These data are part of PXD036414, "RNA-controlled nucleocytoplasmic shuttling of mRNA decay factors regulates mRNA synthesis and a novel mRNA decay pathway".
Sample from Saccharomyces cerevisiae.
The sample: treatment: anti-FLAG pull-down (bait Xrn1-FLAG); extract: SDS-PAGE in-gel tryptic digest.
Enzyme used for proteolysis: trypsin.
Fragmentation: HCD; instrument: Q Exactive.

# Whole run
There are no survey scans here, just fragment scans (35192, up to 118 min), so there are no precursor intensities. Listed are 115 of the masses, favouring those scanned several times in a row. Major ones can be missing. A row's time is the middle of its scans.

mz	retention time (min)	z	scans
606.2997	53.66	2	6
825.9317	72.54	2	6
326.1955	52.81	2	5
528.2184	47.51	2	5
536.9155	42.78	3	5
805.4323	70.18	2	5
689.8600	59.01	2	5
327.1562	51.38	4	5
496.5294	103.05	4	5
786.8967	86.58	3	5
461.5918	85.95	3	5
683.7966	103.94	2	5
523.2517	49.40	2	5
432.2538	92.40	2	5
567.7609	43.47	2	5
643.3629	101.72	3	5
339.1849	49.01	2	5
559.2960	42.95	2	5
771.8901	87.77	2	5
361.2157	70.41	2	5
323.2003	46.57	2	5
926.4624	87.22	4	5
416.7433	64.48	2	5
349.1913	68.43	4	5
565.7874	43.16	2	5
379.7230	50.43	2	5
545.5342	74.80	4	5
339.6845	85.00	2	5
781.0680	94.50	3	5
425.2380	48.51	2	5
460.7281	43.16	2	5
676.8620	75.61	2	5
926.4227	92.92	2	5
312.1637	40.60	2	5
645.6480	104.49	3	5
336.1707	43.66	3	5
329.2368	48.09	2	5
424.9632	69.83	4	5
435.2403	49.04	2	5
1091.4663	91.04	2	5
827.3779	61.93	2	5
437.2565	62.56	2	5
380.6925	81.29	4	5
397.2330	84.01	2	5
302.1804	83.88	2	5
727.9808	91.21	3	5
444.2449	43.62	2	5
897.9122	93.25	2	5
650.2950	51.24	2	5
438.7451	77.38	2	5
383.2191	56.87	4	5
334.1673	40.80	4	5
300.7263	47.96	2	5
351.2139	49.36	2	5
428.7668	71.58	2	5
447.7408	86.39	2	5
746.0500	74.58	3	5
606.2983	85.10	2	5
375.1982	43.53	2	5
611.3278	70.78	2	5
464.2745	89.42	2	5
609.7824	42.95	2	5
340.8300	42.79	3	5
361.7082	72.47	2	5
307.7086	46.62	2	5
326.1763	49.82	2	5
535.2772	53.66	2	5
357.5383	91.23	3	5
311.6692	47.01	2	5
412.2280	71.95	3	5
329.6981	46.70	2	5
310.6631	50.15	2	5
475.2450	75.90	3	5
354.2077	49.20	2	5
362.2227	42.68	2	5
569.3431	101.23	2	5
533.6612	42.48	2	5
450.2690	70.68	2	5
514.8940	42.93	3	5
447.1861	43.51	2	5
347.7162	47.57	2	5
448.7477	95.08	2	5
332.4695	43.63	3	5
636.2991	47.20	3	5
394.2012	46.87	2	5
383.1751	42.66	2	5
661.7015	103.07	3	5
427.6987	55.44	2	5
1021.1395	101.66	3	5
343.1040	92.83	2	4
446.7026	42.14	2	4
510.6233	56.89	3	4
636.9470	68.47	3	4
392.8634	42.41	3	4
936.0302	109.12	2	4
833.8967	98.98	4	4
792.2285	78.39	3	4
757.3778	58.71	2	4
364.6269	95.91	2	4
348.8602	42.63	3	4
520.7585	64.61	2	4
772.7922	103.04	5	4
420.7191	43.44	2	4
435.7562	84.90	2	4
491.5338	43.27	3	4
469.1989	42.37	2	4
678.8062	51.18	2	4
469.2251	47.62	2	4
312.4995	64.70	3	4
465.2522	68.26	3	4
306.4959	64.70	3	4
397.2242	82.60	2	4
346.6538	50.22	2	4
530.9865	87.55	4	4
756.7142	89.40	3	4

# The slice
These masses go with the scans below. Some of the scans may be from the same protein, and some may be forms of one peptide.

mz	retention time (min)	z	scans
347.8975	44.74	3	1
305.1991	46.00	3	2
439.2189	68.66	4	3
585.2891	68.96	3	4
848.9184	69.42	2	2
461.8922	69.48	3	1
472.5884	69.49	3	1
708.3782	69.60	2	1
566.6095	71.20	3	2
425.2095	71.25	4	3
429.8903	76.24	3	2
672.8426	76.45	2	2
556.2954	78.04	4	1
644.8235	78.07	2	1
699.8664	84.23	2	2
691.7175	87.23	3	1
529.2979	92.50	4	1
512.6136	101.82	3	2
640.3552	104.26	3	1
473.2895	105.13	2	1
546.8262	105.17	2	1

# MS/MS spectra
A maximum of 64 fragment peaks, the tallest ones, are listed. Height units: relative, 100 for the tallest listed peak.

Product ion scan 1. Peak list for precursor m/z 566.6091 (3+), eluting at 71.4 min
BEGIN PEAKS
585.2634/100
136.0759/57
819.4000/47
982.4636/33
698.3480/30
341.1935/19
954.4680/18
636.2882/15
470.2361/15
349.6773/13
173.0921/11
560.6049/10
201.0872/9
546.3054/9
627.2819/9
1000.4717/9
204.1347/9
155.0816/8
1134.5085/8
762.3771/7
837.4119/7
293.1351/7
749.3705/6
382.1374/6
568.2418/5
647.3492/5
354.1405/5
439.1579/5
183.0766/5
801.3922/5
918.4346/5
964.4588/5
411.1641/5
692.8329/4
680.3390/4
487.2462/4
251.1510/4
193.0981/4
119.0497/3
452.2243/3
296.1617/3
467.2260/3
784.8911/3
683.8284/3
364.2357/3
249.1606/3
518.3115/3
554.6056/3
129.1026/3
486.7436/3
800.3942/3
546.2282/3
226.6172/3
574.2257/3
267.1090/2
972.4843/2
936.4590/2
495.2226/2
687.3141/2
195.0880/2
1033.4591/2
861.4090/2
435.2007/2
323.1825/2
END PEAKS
Possible identities:
1) EALLHTDGYIN[Deamidated]EHGK (confidence 0.99)
Assigned peaks:
585.2634: y5
136.0759: Imm-Y
819.4000: b8-H2O
982.4636: b9-H2O
698.3480: y6
341.1935: y3
636.2882: y11++
470.2361: y4
349.6773: y6++
173.0921: a2
560.6049: prec-H2O+++
201.0872: b2
546.3054: b5-H2O
627.2819: y11-H2O++
1000.4717: b9
204.1347: y2
1134.5085: y10
762.3771: b7-H2O
837.4119: b8
293.1351: y5++
749.3705: y13++
382.1374: int. N[Deamidated]EH
568.2418: y5-NH3
647.3492: b6-H2O
354.1405: int. HTD
439.1579: int. N[Deamidated]EHG
183.0766: b2-H2O
918.4346: y8
411.1641: int. HTDG
692.8329: y12++
680.3390: y6-H2O
251.1510: int. LH
452.2243: y4-H2O
296.1617: b3-H2O
467.2260: int. LHTD
784.8911: y14++
683.8284: y12-H2O++
364.2357: int. LLH
129.1026: y1-H2O
226.6172: y4-H2O++
267.1090: int. EH
972.4843: a9
495.2226: int. IN[Deamidated]EH
195.0880: int. HG
1033.4591: y9
861.4090: y7
323.1825: y3-H2O

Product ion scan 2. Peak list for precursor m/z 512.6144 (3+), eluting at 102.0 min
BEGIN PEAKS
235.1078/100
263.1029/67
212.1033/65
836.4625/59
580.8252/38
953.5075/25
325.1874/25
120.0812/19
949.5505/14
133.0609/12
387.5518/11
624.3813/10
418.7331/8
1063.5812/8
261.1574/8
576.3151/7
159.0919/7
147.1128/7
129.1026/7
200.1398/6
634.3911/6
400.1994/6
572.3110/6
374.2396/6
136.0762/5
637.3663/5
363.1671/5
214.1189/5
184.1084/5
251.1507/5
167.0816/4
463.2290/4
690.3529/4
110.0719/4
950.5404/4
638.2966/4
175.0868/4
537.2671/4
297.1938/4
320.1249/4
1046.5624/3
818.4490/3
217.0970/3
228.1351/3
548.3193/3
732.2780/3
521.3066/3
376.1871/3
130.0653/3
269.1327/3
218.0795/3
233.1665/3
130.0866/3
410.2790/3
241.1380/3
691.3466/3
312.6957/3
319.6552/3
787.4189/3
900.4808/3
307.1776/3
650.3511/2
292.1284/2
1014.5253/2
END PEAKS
Possible identities:
1) DFLPNLPDLHLNK (confidence 0.99)
Assigned peaks:
235.1078: a2
263.1029: b2
212.1033: int. PN
836.4625: y7
580.8252: y10++
325.1874: int. LPN
120.0812: Imm-F
949.5505: y8
387.5518: y10+++
624.3813: y5
418.7331: y7++
1063.5812: y9
261.1574: y2
576.3151: int. PDLHL
147.1128: y1
129.1026: y1-H2O
200.1398: int. NL-CO
572.3110: y10-NH3++
374.2396: y3
637.3663: y11++
184.1084: int. PN-CO
251.1507: int. LH
463.2290: int. PDLH
690.3529: int. PDLHLN
110.0719: Imm-H
537.2671: int. PNLPD
1046.5624: y9-NH3
818.4490: y7-H2O
228.1351: int. NL
376.1871: b3
130.0866: y1-NH3
312.6957: y5++
650.3511: int. PNLPDL

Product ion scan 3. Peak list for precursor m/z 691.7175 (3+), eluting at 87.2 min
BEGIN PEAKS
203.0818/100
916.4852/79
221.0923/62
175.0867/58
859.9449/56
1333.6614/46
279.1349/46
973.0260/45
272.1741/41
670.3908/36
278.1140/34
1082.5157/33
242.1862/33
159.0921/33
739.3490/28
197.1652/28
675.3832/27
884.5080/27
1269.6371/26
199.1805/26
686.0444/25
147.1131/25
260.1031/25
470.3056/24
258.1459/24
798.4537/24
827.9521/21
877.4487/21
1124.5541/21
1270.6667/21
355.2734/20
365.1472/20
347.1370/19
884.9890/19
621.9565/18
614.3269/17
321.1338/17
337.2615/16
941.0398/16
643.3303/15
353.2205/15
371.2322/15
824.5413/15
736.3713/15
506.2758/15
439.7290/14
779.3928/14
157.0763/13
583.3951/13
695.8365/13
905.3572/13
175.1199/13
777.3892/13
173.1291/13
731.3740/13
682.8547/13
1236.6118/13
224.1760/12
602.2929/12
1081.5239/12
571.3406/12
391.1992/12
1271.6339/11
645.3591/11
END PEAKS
Possible identities:
1) KLIGSIKPWLM[Dioxidation]EQLQEK (confidence 0.75)
2) KLIGSIKPW[Dioxidation]LMEQLQEK (confidence 0.10)
The doubt is over which residue is modified.
Assigned peaks under the best match:
916.4852: y15++
859.9449: y14++
1333.6614: y10
973.0260: y16++
242.1862: b2
159.0921: Imm-W
686.0444: prec-NH3+++
147.1131: y1
258.1459: y2-H2O
355.2734: b3
337.2615: b3-H2O
371.2322: int. LIGS
779.3928: y12-NH3++
731.3740: y11++
1236.6118: y9
224.1760: b2-H2O
645.3591: y5

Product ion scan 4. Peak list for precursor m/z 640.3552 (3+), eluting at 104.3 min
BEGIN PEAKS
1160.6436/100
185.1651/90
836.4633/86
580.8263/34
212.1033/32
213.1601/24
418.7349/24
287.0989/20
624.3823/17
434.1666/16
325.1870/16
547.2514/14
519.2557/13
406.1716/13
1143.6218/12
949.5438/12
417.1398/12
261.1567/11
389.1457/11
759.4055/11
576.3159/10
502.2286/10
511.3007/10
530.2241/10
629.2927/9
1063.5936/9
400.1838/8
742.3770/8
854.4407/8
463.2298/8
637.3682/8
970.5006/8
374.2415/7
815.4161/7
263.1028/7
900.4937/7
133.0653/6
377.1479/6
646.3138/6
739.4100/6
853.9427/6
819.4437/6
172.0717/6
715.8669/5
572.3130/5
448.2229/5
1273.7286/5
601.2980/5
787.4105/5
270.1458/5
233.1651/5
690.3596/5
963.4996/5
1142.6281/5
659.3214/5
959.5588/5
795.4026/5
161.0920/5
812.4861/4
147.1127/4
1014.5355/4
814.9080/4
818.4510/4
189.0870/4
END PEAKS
Against scan 2, the neutral mass is about 383.22 Da heavier. Recurring here: scan 2's y3, y5, y7, y7++, y8, y9, y10++ and y11++. Moved by the same mass: scan 2's b2 to 646.3138 (b6 here), b3 to 759.4055 (b7 here).
Possible identities:
1) VIGNDFLPNLPDLHLNK (confidence 0.99)
Assigned peaks:
1160.6436: y10
185.1651: a2
836.4633: y7
580.8263: y10++
212.1033: int. PN
213.1601: b2
418.7349: y7++
287.0989: int. GND
624.3823: y5
434.1666: int. GNDF
325.1870: int. LPN
1143.6218: y10-NH3
949.5438: y8
261.1567: y2
759.4055: b7
576.3159: int. PDLHL
511.3007: y4
629.2927: b6-NH3
1063.5936: y9
400.1838: int. IGND
742.3770: b7-NH3
854.4407: y15++ iso1
463.2298: int. PDLH
637.3682: y11++
970.5006: b9
374.2415: y3
263.1028: int. DF
377.1479: int. NDF
646.3138: b6
739.4100: y6
853.9427: y15++
819.4437: y7-NH3
172.0717: int. GN
572.3130: y10-NH3++
1273.7286: y11
690.3596: int. PDLHLN
1142.6281: y10-H2O
147.1127: y1
818.4510: y7-H2O

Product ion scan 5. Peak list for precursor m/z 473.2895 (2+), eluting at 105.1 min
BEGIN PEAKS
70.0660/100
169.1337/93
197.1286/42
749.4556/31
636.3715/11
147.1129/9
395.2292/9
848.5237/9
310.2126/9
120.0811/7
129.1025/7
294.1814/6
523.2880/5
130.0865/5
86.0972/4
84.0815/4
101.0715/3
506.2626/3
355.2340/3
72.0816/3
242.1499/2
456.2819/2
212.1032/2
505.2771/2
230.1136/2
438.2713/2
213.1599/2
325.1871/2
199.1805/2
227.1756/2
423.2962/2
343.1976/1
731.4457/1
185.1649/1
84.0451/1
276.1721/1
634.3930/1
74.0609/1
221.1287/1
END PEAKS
Possible identities:
1) PVLLQTFK (confidence 0.90)
Assigned peaks:
70.0660: Imm-P
169.1337: a2
197.1286: b2
749.4556: y6
636.3715: y5
147.1129: y1
395.2292: y3
848.5237: y7
310.2126: b3
120.0811: Imm-F
129.1025: y1-H2O
294.1814: y2
523.2880: y4
130.0865: y1-NH3
86.0972: Imm-L/I
84.0815: Imm-K-NH3
101.0715: Imm-Q
506.2626: y4-NH3
355.2340: int. LLQ
72.0816: Imm-V
242.1499: int. LQ
456.2819: int. LLQT
212.1032: int. QT-H2O
505.2771: y4-H2O
230.1136: int. QT
213.1599: int. VL
325.1871: int. LQT-H2O
199.1805: int. LL-CO
227.1756: int. LL
423.2962: b4
343.1976: int. LQT
731.4457: y6-H2O
185.1649: int. VL-CO
84.0451: Imm-Q-NH3
276.1721: y2-H2O
634.3930: b6-H2O
74.0609: Imm-T

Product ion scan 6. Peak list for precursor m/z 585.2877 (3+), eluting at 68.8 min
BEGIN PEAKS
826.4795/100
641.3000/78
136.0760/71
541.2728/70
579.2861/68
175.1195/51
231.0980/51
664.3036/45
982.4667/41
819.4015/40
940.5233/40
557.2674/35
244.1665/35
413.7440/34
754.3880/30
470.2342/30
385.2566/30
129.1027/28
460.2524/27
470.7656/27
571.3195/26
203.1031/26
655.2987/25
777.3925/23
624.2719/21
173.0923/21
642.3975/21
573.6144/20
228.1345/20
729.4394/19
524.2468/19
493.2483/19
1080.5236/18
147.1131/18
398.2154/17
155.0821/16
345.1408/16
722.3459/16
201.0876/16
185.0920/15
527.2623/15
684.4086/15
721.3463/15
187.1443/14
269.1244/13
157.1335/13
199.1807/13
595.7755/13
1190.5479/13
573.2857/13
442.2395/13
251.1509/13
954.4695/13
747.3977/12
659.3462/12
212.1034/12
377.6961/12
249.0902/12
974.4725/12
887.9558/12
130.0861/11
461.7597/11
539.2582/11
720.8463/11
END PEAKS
Against scan 1, this peptide measures about 56.04 Da heavier. Recurring here: that scan's b2. Shifted by that mass, divided by the ion's charge: that scan's y5 to 641.3000, y6 to 754.3880, y6++ to 377.6961, y8 to 974.4725, y10 to 1190.5479.
Possible identities:
1) EALLHTDGYINEH[Carbamidomethyl]GK (confidence 0.70)
Assigned peaks:
641.3000: y5
136.0760: Imm-Y
579.2861: prec-H2O+++
664.3036: y11++
982.4667: b9-H2O
819.4015: b8-H2O
754.3880: y6
129.1027: y1-H2O
655.2987: y11-H2O++
777.3925: y13++
624.2719: y5-NH3
173.0923: a2
147.1131: y1
398.2154: y3
201.0876: b2
527.2623: y4
721.3463: y12++ iso1
595.7755: y10++
1190.5479: y10
377.6961: y6++
974.4725: y8
130.0861: y1-NH3
720.8463: y12++

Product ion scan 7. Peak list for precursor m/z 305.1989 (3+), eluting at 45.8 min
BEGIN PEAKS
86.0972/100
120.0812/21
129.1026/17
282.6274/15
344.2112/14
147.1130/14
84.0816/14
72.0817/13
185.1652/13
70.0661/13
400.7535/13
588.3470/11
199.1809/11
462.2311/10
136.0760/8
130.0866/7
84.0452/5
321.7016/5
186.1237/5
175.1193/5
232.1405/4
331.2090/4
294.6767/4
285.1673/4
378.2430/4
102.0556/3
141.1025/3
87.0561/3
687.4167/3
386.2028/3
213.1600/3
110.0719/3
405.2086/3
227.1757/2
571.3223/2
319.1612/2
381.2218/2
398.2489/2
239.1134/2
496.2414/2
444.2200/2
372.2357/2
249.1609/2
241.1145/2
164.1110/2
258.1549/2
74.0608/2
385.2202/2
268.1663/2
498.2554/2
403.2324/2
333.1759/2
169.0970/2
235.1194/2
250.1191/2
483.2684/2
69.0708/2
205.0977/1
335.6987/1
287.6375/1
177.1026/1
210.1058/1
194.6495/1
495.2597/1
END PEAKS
Possible identities:
1) LLVK[Carbamidomethyl]QQK (confidence 0.90)
Assigned peaks:
86.0972: Imm-L/I
129.1026: y1-H2O
344.2112: y5++
147.1130: y1
84.0816: Imm-K-NH3
72.0817: Imm-V
185.1652: int. LV-CO
400.7535: y6++
588.3470: y4
199.1809: a2
130.0866: y1-NH3
84.0452: Imm-Q-NH3
294.6767: y4++
687.4167: y5
386.2028: y3-NH3
213.1600: int. LV
227.1757: b2
571.3223: y4-NH3
74.0608: y1++
385.2202: y3-H2O
403.2324: y3
335.6987: y5-NH3++

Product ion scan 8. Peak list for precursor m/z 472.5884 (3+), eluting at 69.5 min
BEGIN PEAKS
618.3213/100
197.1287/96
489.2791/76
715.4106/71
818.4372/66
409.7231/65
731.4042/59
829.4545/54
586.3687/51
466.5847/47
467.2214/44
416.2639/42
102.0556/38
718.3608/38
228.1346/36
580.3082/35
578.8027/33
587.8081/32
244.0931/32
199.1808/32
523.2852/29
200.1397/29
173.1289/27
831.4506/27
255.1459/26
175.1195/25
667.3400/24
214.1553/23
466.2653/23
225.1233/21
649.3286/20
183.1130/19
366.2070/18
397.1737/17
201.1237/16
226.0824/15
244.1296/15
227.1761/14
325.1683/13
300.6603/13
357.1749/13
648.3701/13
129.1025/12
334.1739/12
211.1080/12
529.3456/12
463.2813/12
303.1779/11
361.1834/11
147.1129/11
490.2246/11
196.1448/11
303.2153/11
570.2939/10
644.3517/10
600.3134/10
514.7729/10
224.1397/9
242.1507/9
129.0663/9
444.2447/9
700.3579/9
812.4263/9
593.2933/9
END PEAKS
Possible identities:
1) QLENISLEGERK (confidence 0.99)
Assigned peaks:
618.3213: y5
489.2791: y4
818.4372: y7
409.7231: y7++
731.4042: y6
466.5847: prec-H2O+++
467.2214: b4-H2O
102.0556: Imm-E
228.1346: int. NI
580.3082: b5-H2O
578.8027: y10-H2O++
587.8081: y10++
244.0931: int. EN
523.2852: y9++
200.1397: int. NI-CO
173.1289: int. IS-CO
667.3400: b6-H2O
214.1553: a2
466.2653: y8++
225.1233: b2-NH3
183.1130: int. IS-H2O
366.2070: y6++
201.1237: int. IS
226.0824: int. EN-H2O
300.6603: y5-H2O++
357.1749: int. LEN
129.1025: y1-H2O
147.1129: y1
303.2153: y2
644.3517: y11++
600.3134: y5-H2O
514.7729: y9-NH3++
224.1397: b2-H2O
242.1507: b2

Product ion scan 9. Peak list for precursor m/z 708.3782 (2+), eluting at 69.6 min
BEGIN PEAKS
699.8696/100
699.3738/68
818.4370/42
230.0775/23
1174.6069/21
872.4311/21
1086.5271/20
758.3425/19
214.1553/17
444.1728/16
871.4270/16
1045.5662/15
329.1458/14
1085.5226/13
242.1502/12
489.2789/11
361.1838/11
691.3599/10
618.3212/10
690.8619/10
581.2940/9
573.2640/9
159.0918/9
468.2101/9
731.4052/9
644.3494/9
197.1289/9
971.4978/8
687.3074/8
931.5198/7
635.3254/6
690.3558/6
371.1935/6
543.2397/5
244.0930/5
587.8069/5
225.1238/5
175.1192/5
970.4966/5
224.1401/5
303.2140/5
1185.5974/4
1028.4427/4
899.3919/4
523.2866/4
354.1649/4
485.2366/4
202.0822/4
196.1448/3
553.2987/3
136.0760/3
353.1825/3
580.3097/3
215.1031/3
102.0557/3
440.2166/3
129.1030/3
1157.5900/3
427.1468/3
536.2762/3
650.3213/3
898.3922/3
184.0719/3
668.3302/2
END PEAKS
Same neutral mass as scan 8, in a different charge state and at about the same time. The peaks in common include that scan's y2, y4, y5, y6, y7, y9++, y10++ and y11++.
Possible identities:
1) QLENISLEGERK (confidence 0.99)
Assigned peaks:
699.8696: prec-NH3++
699.3738: prec-H2O++
818.4370: y7
1174.6069: y10
214.1553: a2
1045.5662: y9
242.1502: b2
489.2789: y4
618.3212: y5
581.2940: b5-NH3
468.2101: b4-NH3
731.4052: y6
644.3494: y11++
931.5198: y8
635.3254: b11++
371.1935: b3
244.0930: int. EN
587.8069: y10++
225.1238: b2-NH3
224.1401: b2-H2O
303.2140: y2
523.2866: y9++
354.1649: b3-NH3
485.2366: b4
353.1825: b3-H2O
580.3097: b5-H2O
102.0557: Imm-E
129.1030: y1-H2O
1157.5900: y10-NH3
668.3302: b6-NH3

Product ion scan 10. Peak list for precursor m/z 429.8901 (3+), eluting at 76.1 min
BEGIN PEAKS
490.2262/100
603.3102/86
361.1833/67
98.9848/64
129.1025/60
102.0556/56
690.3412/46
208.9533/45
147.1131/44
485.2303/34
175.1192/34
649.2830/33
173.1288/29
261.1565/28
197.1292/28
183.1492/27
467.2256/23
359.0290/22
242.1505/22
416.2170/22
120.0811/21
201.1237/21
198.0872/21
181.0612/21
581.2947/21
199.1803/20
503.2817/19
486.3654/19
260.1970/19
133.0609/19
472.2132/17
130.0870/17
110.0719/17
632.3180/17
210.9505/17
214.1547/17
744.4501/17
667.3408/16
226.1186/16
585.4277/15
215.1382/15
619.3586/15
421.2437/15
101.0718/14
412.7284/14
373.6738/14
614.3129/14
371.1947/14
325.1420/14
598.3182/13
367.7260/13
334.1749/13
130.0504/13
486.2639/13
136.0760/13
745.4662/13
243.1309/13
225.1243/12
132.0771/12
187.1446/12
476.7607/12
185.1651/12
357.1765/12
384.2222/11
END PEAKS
Against scan 9, the neutral mass is about 128.09 Da lighter. Recurring here: that scan's b2 and b3. Moved by the same mass: that scan's y2 to 175.1192 (y1 here), y4 to 361.1833 (y3 here), y5 to 490.2262 (y4 here), y6 to 603.3102 (y5 here), y7 to 690.3412 (y6 here).
Possible identities:
1) QLENISLEGER (confidence 0.99)
Assigned peaks:
490.2262: y4
603.3102: y5
361.1833: y3
102.0556: Imm-E
690.3412: y6
175.1192: y1
467.2256: b4-H2O
242.1505: b2
581.2947: b5-NH3
472.2132: y4-H2O
214.1547: a2
667.3408: b6-H2O
101.0718: a1
371.1947: b3
598.3182: b5
225.1243: b2-NH3
357.1765: int. LEN

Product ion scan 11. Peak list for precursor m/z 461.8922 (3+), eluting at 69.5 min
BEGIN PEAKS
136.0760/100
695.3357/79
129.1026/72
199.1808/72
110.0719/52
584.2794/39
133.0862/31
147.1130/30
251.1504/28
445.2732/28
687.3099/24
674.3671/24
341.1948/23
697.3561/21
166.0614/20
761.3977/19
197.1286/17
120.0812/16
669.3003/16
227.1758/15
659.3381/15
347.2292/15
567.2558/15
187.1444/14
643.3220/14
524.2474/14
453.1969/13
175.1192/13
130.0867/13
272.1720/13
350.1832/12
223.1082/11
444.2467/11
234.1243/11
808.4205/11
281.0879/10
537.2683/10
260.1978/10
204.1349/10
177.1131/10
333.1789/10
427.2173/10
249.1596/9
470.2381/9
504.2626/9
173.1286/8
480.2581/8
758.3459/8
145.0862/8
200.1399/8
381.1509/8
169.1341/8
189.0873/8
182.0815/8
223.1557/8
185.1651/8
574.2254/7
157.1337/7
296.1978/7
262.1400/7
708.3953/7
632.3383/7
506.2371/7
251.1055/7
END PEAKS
Relative to scan 1, this peptide measures about 314.15 Da lighter. The peaks in common include scan 1's y2, y3 and y4.
Possible identities:
1) LHTDGYINEHGK (confidence 0.99)
Assigned peaks:
136.0760: Imm-Y
129.1026: y1-H2O
110.0719: Imm-H
584.2794: y5
147.1130: y1
251.1504: b2
687.3099: b6
341.1948: y3
697.3561: y6
669.3003: b6-H2O
524.2474: b5
130.0867: y1-NH3
204.1349: y2
470.2381: y4
381.1509: int. NEH
223.1557: a2
506.2371: b5-H2O

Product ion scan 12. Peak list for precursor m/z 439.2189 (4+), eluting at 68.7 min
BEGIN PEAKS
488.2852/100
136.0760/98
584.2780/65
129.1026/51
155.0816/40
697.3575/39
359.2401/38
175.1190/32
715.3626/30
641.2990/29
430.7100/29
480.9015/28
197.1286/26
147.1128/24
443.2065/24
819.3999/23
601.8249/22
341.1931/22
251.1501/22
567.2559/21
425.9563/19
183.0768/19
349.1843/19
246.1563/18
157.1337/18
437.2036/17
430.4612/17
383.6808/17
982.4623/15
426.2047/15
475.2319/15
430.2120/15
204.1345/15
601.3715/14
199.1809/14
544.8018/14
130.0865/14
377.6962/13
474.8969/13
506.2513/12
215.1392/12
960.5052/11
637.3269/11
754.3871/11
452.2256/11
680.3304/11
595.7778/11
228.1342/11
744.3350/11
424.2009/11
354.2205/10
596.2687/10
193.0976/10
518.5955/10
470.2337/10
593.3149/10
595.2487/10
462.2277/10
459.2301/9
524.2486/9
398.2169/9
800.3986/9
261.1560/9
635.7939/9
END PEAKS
Possible identities: unidentified

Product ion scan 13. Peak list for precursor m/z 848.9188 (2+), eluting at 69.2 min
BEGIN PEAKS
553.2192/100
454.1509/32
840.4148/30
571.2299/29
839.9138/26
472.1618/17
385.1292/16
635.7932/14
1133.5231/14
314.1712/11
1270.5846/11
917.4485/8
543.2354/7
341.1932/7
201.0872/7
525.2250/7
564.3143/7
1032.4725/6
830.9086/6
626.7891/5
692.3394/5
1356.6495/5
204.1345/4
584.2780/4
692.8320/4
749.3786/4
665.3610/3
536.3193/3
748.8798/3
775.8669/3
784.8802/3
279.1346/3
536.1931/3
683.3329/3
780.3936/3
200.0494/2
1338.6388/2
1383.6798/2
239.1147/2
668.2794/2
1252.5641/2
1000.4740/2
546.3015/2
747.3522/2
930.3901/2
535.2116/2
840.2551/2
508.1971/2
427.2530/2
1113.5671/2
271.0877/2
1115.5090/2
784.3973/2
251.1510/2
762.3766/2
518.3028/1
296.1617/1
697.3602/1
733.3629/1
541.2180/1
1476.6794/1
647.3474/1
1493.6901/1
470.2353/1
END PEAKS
Compared with scan 1, the neutral mass is about 0.98 Da lighter. Shared peaks include that scan's b2, b9, y2, y3 and y4. Shifted by that mass: scan 1's y5 to 584.2780, y6 to 697.3602, y8 to 917.4485, y9 to 1032.4725, y10 to 1133.5231.
Possible identities:
1) EALLHTDGYINEHGK (confidence 0.99)
Assigned peaks:
840.4148: prec-NH3++
839.9138: prec-H2O++
635.7932: y11++
1133.5231: y10
314.1712: b3
1270.5846: y11
917.4485: y8
341.1932: y3
201.0872: b2
564.3143: b5
1032.4725: y9
626.7891: y11-H2O++
692.3394: y12++
1356.6495: b12
204.1345: y2
584.2780: y5
749.3786: y13++ iso1
665.3610: b6
536.3193: a5
748.8798: y13++
775.8669: b14++
683.3329: y12-H2O++
780.3936: b7
1338.6388: b12-H2O
1383.6798: y12
239.1147: int. HT
1252.5641: y11-H2O
1000.4740: b9
546.3015: b5-H2O
747.3522: b13++
427.2530: b4
1113.5671: b10
1115.5090: y10-H2O
784.3973: y14++
251.1510: int. LH
762.3766: b7-H2O
296.1617: b3-H2O
697.3602: y6
1476.6794: b13-NH3
647.3474: b6-H2O
1493.6901: b13
470.2353: y4

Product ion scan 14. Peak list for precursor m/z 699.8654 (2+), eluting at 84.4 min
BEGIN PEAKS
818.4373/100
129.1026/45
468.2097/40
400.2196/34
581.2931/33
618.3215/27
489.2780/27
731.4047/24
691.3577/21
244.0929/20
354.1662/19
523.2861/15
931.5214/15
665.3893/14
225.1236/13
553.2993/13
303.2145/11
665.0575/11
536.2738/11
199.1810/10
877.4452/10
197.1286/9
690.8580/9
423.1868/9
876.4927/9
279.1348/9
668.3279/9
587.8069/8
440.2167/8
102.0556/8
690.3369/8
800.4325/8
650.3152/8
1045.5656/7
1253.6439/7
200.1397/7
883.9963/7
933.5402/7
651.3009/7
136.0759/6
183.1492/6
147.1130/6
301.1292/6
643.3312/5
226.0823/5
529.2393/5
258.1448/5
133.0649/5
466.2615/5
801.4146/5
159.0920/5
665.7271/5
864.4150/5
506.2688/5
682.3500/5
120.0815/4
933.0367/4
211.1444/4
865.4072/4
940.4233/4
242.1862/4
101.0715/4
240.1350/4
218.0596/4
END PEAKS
Compared with scan 9, the neutral mass is about 17.03 Da lighter. The peaks in common include that scan's y4, y5, y6, y7, y8, y9, y9++ and y10++. Moved by the same mass: scan 9's b2 to 225.1236, b3 to 354.1662, b4 to 468.2097.
Possible identities:
1) [Gln->pyro-Glu]-QLENISLEGERK (confidence 0.99)
Assigned peaks:
818.4373: y7
129.1026: y1-H2O
468.2097: b4
581.2931: b5
618.3215: y5
489.2780: y4
731.4047: y6
691.3577: prec-NH3++
244.0929: int. EN
354.1662: b3
523.2861: y9++
931.5214: y8
225.1236: b2
553.2993: a5
303.2145: y2
197.1286: a2
690.8580: prec-H2O++
668.3279: b6
587.8069: y10++
440.2167: a4
102.0556: Imm-E
800.4325: y7-H2O
650.3152: b6-H2O
1045.5656: y9
651.3009: b6-NH3
147.1130: y1
226.0823: int. EN-H2O
466.2615: y8++
801.4146: y7-NH3
101.0715: Imm-Q

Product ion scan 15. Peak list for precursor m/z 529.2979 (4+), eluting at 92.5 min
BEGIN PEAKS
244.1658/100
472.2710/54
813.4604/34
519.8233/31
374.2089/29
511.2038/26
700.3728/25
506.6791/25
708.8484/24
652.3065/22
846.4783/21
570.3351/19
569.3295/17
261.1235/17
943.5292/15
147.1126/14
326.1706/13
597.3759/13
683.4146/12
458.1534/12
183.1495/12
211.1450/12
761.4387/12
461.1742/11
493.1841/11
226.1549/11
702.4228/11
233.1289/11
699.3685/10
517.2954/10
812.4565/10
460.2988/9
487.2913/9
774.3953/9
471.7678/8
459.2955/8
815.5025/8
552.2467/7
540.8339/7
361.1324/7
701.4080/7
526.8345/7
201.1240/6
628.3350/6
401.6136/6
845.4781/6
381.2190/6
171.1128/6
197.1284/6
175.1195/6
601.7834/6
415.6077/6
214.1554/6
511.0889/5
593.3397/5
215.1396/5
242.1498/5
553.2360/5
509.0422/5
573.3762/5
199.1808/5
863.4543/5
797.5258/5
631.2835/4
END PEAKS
Possible identities:
1) KLIGSIK[Carbamidomethyl]PWLM[Oxidation]EQLQEK (confidence 0.20)
2) K[Carbamidomethyl]LIGSIKPWLM[Oxidation]EQLQEK (confidence 0.15)
The doubt is over which residue is modified.
Assigned peaks under the best match:
147.1126: y1
597.3759: b10++
517.2954: y4
774.3953: y6
540.8339: b9++
628.3350: y5-NH3
797.5258: b7

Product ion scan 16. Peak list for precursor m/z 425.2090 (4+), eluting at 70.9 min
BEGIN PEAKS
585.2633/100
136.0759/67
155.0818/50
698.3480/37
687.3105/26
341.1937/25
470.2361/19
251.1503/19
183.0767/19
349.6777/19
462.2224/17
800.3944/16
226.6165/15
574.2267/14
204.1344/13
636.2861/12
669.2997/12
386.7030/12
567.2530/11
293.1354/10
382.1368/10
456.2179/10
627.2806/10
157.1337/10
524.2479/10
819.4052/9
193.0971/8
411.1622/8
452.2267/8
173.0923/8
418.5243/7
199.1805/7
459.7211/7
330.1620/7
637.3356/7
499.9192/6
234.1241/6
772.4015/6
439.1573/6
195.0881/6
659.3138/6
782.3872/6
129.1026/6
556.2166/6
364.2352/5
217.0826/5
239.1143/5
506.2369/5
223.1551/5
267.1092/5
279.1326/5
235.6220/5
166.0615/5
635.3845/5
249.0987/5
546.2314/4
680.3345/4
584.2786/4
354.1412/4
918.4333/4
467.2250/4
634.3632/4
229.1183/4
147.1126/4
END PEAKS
Same neutral mass as scan 1, at another charge and at about the same time. Shared peaks include scan 1's y3, y4, y5, y5++, y6, y6++, y8 and y11++.
Possible identities:
1) EALLHTDGYIN[Deamidated]EHGK (confidence 0.99)
Assigned peaks:
585.2633: y5
136.0759: Imm-Y
698.3480: y6
341.1937: y3
470.2361: y4
251.1503: int. LH
183.0767: b2-H2O
349.6777: y6++
462.2224: y12+++
226.6165: y4-H2O++
204.1344: y2
636.2861: y11++
567.2530: y5-H2O
293.1354: y5++
382.1368: int. N[Deamidated]EH
627.2806: y11-H2O++
819.4052: b8-H2O
411.1622: int. HTDG
452.2267: y4-H2O
173.0923: a2
459.7211: y8++
499.9192: y13+++
439.1573: int. N[Deamidated]EHG
195.0881: int. HG
129.1026: y1-H2O
364.2352: int. LLH
217.0826: int. TD
239.1143: int. HT
223.1551: int. LH-CO
267.1092: int. EH
235.6220: y4++
249.0987: int. EH-H2O
680.3345: y6-H2O
354.1412: int. HTD
918.4333: y8
467.2250: int. LHTD
229.1183: int. IN[Deamidated]
147.1126: y1

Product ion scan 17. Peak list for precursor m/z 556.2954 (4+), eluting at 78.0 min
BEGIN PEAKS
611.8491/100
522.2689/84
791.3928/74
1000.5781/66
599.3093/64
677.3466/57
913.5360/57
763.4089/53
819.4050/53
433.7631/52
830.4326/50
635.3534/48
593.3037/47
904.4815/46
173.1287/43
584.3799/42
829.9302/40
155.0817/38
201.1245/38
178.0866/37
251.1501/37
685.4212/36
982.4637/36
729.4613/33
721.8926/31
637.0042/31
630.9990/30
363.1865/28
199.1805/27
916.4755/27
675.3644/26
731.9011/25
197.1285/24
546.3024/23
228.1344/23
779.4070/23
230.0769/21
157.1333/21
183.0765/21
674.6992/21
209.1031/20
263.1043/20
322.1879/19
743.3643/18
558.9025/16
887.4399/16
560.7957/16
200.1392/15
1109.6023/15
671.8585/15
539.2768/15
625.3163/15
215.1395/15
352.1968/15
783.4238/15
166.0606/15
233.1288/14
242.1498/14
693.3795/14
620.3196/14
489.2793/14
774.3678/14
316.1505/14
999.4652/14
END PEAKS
Against scan 16, the neutral mass is about 524.35 Da heavier. Moved by the same mass, divided by the ion's charge: scan 16's y5 to 1109.6023 (y9 here), y6++ to 611.8491 (y10++ here), y8++ to 721.8926 (y12++ here), y12+++ to 637.0042 (y16+++ here), y13+++ to 674.6992 (y17+++ here).
Possible identities:
1) EALLHTDGYINEHGK[Carbamidomethyl]INLK (confidence 0.60)
2) EALLHTDGYINEHGKINLK[Carbamidomethyl] (confidence 0.05)
The doubt is over which residue is modified.
Assigned peaks under the best match:
611.8491: y10++
599.3093: y15+++
819.4050: b8-H2O
433.7631: y7++
830.4326: y14++ iso1
829.9302: y14++
982.4637: b9-H2O
729.4613: y6
721.8926: y12++
637.0042: y16+++
546.3024: b5-H2O
779.4070: y13++
183.0765: b2-H2O
674.6992: y17+++
1109.6023: y9
352.1968: int. LHT
693.3795: y11++
489.2793: y8-H2O++

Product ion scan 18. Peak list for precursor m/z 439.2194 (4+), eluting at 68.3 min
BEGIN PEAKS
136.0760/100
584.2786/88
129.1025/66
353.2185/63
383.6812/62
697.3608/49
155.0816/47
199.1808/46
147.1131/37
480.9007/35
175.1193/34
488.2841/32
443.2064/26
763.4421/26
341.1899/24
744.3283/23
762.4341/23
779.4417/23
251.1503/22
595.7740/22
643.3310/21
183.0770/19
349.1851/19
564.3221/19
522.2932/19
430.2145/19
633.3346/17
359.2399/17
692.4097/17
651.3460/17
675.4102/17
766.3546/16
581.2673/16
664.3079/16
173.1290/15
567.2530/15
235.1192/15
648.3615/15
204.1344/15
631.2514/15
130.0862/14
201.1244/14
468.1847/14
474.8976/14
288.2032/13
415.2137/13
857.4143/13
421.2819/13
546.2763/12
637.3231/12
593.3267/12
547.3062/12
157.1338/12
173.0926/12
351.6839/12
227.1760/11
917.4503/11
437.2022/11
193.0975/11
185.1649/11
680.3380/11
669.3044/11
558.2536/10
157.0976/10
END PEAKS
Against scan 13, this peptide measures about 57.03 Da heavier. Recurring here: scan 13's y2, y3, y5, y6 and y8. Shifted by that mass, divided by the ion's charge: scan 13's y11++ to 664.3079.
Possible identities:
1) EALLHTD[Carbamidomethyl]GYINEHGK (confidence 0.60)
2) EALLH[Carbamidomethyl]TDGYINEHGK (confidence 0.10)
The doubt is over which residue is modified.
Assigned peaks under the best match:
136.0760: Imm-Y
584.2786: y5
129.1025: y1-H2O
697.3608: y6
147.1131: y1
480.9007: y12+++
443.2064: y11+++
341.1899: y3
595.7740: y10++
183.0770: b2-H2O
349.1851: y6++
664.3079: y11++
567.2530: y5-NH3
204.1344: y2
130.0862: y1-NH3
468.1847: int. HTD[Carbamidomethyl]G
173.0926: a2
917.4503: y8
680.3380: y6-NH3

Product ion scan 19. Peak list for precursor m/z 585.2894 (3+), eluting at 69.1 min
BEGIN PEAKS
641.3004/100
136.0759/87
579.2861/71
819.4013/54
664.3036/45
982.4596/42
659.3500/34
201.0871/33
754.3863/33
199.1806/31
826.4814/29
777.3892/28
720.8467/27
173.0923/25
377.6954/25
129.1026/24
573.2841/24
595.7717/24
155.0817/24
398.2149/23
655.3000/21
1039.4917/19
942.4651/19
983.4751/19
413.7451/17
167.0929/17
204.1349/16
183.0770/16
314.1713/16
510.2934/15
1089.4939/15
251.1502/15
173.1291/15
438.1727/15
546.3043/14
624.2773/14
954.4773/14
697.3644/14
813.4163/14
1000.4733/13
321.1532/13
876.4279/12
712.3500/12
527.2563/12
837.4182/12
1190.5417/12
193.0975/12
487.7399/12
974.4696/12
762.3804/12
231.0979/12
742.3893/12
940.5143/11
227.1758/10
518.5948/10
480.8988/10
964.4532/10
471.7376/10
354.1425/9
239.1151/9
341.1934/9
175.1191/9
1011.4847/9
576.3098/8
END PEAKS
Compared with scan 13, the neutral mass is about 57.02 Da heavier. The peaks in common include scan 13's b2, b3, b9 and y2. Shifted by that mass: scan 13's b7 to 837.4182 (b8 here), y3 to 398.2149, y4 to 527.2563, y5 to 641.3004, y6 to 754.3863.
Possible identities:
1) EALLHTDGYINEH[Carbamidomethyl]GK (confidence 0.55)
2) EALLHTDGYINE[Carbamidomethyl]HGK (confidence 0.15)
The doubt is over which residue is modified.
Assigned peaks under the best match:
641.3004: y5
136.0759: Imm-Y
579.2861: prec-H2O+++
819.4013: b8-H2O
664.3036: y11++
982.4596: b9-H2O
201.0871: b2
754.3863: y6
199.1806: int. LL-CO
777.3892: y13++
720.8467: y12++
173.0923: a2
377.6954: y6++
129.1026: y1-H2O
595.7717: y10++
398.2149: y3
655.3000: y11-H2O++
204.1349: y2
183.0770: b2-H2O
314.1713: b3
1089.4939: y9
251.1502: int. LH
438.1727: int. NEH[Carbamidomethyl]
546.3043: b5-H2O
624.2773: y5-NH3
1000.4733: b9
321.1532: y5++
527.2563: y4
837.4182: b8
1190.5417: y10
487.7399: y8++
974.4696: y8
762.3804: b7-H2O
227.1758: int. LL
518.5948: y13+++
480.8988: y12+++
354.1425: int. HTD
239.1151: int. HT

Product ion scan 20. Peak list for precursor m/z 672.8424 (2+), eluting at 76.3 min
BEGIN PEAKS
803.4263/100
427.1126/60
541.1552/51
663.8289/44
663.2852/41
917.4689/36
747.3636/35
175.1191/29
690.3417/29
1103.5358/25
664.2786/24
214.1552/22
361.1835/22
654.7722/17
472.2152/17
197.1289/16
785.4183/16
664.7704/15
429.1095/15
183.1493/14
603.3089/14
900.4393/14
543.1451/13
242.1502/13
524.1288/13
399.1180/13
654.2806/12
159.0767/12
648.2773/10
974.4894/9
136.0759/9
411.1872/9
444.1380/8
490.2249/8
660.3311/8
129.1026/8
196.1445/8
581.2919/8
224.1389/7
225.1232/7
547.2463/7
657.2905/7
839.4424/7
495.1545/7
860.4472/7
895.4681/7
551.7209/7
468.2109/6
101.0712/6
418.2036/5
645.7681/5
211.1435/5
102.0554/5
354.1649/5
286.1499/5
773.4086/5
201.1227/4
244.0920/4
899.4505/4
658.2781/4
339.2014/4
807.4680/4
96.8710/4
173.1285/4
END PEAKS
Relative to scan 10, this peptide measures about 57.02 Da heavier. Shared peaks include that scan's b2, y1, y3, y4, y5 and y6.
Possible identities:
1) QLE[Carbamidomethyl]NISLEGER (confidence 0.55)
2) QLENISLEGE[Carbamidomethyl]R (confidence 0.10)
3) QLENISLE[Carbamidomethyl]GER (confidence 0.05)
The doubt is over which residue is modified.
Assigned peaks under the best match:
803.4263: y7
917.4689: y8
175.1191: y1
690.3417: y6
1103.5358: y9
214.1552: a2
361.1835: y3
472.2152: y4-H2O
785.4183: y7-H2O
603.3089: y5
900.4393: y8-NH3
242.1502: b2
411.1872: b3-NH3
490.2249: y4
224.1389: b2-H2O
225.1232: b2-NH3
101.0712: a1
102.0554: Imm-E
286.1499: y2-H2O
201.1227: int. IS
899.4505: y8-H2O
173.1285: int. IS-CO

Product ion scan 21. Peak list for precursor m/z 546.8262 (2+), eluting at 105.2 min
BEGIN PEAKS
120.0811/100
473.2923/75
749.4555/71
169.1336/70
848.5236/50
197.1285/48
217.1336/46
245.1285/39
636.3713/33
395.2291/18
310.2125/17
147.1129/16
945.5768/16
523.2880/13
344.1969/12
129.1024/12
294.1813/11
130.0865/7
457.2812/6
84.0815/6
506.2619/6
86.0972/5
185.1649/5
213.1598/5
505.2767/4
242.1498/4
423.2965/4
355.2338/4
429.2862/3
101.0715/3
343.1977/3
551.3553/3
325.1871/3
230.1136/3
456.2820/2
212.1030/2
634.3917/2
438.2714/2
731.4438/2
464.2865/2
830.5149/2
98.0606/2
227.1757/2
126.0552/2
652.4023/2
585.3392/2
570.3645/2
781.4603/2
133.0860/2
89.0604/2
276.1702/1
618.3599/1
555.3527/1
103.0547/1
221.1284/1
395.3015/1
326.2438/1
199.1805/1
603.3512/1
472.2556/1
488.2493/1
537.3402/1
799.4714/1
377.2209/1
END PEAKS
Against scan 5, this peptide measures about 147.07 Da heavier. The peaks in common include scan 5's y1, y2, y3, y4, y5, y6 and y7. Moved by the same mass: scan 5's b2 to 344.1969 (b3 here), b3 to 457.2812 (b4 here), b4 to 570.3645 (b5 here).
Possible identities:
1) FPVLLQTFK (confidence 0.99)
Assigned peaks:
120.0811: Imm-F
473.2923: y8++
749.4555: y6
169.1336: int. PV-CO
848.5236: y7
197.1285: int. PV
217.1336: a2
245.1285: b2
636.3713: y5
395.2291: y3
310.2125: int. PVL
147.1129: y1
945.5768: y8
523.2880: y4
344.1969: b3
129.1024: y1-H2O
294.1813: y2
130.0865: y1-NH3
457.2812: b4
84.0815: Imm-K-NH3
506.2619: y4-NH3
86.0972: Imm-L/I
185.1649: int. VL-CO
213.1598: int. VL
505.2767: y4-H2O
242.1498: int. LQ
423.2965: int. PVLL
355.2338: int. LLQ
429.2862: a4
101.0715: Imm-Q
343.1977: int. LQT
551.3553: int. PVLLQ
325.1871: int. LQT-H2O
230.1136: int. QT
456.2820: int. LLQT
212.1030: int. QT-H2O
731.4438: y6-H2O
464.2865: y8-H2O++
830.5149: y7-H2O
227.1757: int. LL
652.4023: int. PVLLQT
570.3645: b5
781.4603: b7-H2O
276.1702: y2-H2O
618.3599: y5-H2O
326.2438: int. VLL
199.1805: int. LL-CO
799.4714: b7
377.2209: y3-H2O

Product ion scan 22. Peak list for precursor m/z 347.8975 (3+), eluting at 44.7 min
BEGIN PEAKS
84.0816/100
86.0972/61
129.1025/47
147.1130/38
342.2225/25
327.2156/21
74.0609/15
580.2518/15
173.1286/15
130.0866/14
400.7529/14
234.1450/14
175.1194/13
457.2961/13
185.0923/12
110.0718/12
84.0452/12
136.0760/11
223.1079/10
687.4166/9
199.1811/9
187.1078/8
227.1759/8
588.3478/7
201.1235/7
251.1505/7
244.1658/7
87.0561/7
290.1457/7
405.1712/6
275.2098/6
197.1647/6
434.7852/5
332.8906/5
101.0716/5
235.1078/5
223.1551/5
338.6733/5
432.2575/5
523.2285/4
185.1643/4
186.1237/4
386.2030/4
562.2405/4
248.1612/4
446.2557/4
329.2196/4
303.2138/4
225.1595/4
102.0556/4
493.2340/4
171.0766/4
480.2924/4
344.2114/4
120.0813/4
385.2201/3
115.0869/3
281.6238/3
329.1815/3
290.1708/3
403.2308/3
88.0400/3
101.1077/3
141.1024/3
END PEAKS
Relative to scan 7, this peptide measures about 128.10 Da heavier. Shared peaks include scan 7's y1, y1++, y3, y4, y5, y5++ and y6++.
Possible identities:
1) KLLVK[Carbamidomethyl]QQK (confidence 0.90)
Assigned peaks:
84.0816: Imm-K-NH3
86.0972: Imm-L/I
129.1025: y1-H2O
147.1130: y1
342.2225: prec-NH3+++
74.0609: y1++
130.0866: y1-NH3
400.7529: y6++
457.2961: y7++
84.0452: Imm-Q-NH3
687.4166: y5
588.3478: y4
101.0716: Imm-Q
386.2030: y3-NH3
225.1595: b2-NH3
344.2114: y5++
385.2201: y3-H2O
403.2308: y3
101.1077: a1

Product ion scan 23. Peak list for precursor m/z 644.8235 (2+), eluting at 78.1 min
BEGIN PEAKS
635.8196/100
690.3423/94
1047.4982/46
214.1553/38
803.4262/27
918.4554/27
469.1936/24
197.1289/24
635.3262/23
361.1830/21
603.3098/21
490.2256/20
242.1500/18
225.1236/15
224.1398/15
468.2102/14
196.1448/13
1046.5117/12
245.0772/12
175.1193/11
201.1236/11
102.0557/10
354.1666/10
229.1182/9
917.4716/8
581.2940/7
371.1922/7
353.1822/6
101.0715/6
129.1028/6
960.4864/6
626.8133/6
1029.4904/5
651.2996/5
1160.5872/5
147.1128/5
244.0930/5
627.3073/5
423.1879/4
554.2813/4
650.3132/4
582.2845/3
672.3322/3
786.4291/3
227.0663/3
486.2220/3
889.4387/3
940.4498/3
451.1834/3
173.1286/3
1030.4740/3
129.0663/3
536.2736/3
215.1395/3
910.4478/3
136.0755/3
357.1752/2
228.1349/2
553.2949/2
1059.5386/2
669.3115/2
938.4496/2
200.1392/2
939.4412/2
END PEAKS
Relative to scan 10, this peptide measures about 0.98 Da heavier. Shared peaks include scan 10's b2, b3, y1, y3, y4, y5 and y6.
Possible identities:
1) QLEN[Deamidated]ISLEGER (confidence 0.99)
Assigned peaks:
635.8196: prec-H2O++
690.3423: y6
1047.4982: y9
214.1553: a2
803.4262: y7
918.4554: y8
469.1936: b4-NH3
361.1830: y3
603.3098: y5
490.2256: y4
242.1500: b2
225.1236: b2-NH3
224.1398: b2-H2O
468.2102: b4-H2O
245.0772: int. EN[Deamidated]
175.1193: y1
201.1236: int. IS
102.0557: Imm-E
354.1666: b3-NH3
229.1182: int. N[Deamidated]I
581.2940: b5-H2O
371.1922: b3
353.1822: b3-H2O
101.0715: a1
1029.4904: y9-H2O
1160.5872: y10
672.3322: y6-H2O
227.0663: int. EN[Deamidated]-H2O
486.2220: b4
173.1286: int. IS-CO
1030.4740: y9-NH3
910.4478: b8-H2O
669.3115: b6-NH3

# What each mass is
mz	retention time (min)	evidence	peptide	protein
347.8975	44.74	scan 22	KLLVK[Carbamidomethyl]QQK	XRN1
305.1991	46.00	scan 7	LLVK[Carbamidomethyl]QQK	XRN1
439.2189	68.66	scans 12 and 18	EALLHTD[Carbamidomethyl]GYINEHGK (uncertain)	XRN1, if the peptide is right
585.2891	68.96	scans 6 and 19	EALLHTDGYINEH[Carbamidomethyl]GK (uncertain)	XRN1, if the peptide is right
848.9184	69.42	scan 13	EALLHTDGYINEHGK	XRN1
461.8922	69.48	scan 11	LHTDGYINEHGK	XRN1
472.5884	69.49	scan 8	QLENISLEGERK	XRN1
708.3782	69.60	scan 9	QLENISLEGERK	XRN1
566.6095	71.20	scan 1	EALLHTDGYIN[Deamidated]EHGK	XRN1
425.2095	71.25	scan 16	EALLHTDGYIN[Deamidated]EHGK	XRN1
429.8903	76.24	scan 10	QLENISLEGER	XRN1
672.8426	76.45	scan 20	QLE[Carbamidomethyl]NISLEGER (uncertain)	XRN1, if the peptide is right
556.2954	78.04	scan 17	EALLHTDGYINEHGK[Carbamidomethyl]INLK (uncertain)	XRN1, if the peptide is right
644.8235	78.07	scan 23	QLEN[Deamidated]ISLEGER	XRN1
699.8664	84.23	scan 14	[Gln->pyro-Glu]-QLENISLEGERK	XRN1
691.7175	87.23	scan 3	KLIGSIKPWLM[Dioxidation]EQLQEK (site uncertain)	XRN1
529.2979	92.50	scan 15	KLIGSIK[Carbamidomethyl]PWLM[Oxidation]EQLQEK (only a guess)	XRN1, if the peptide is right
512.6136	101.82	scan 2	DFLPNLPDLHLNK	XRN1
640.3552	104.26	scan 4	VIGNDFLPNLPDLHLNK	XRN1
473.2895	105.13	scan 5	PVLLQTFK	XRN1
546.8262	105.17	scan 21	FPVLLQTFK	XRN1

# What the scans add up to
- Scans 1, 2, 3, 4, 5, 7, 8, 9, 10, 11, 13, 14, 16, 21, 22 and 23: 11 peptides of 5'-3' exoribonuclease 1 (XRN1, P22147). These scans cover residues 287-303, 306-329, 363-374 and 381-405 of its 1528 residues. Scans 6, 15, 17, 18, 19 and 20 may belong here too.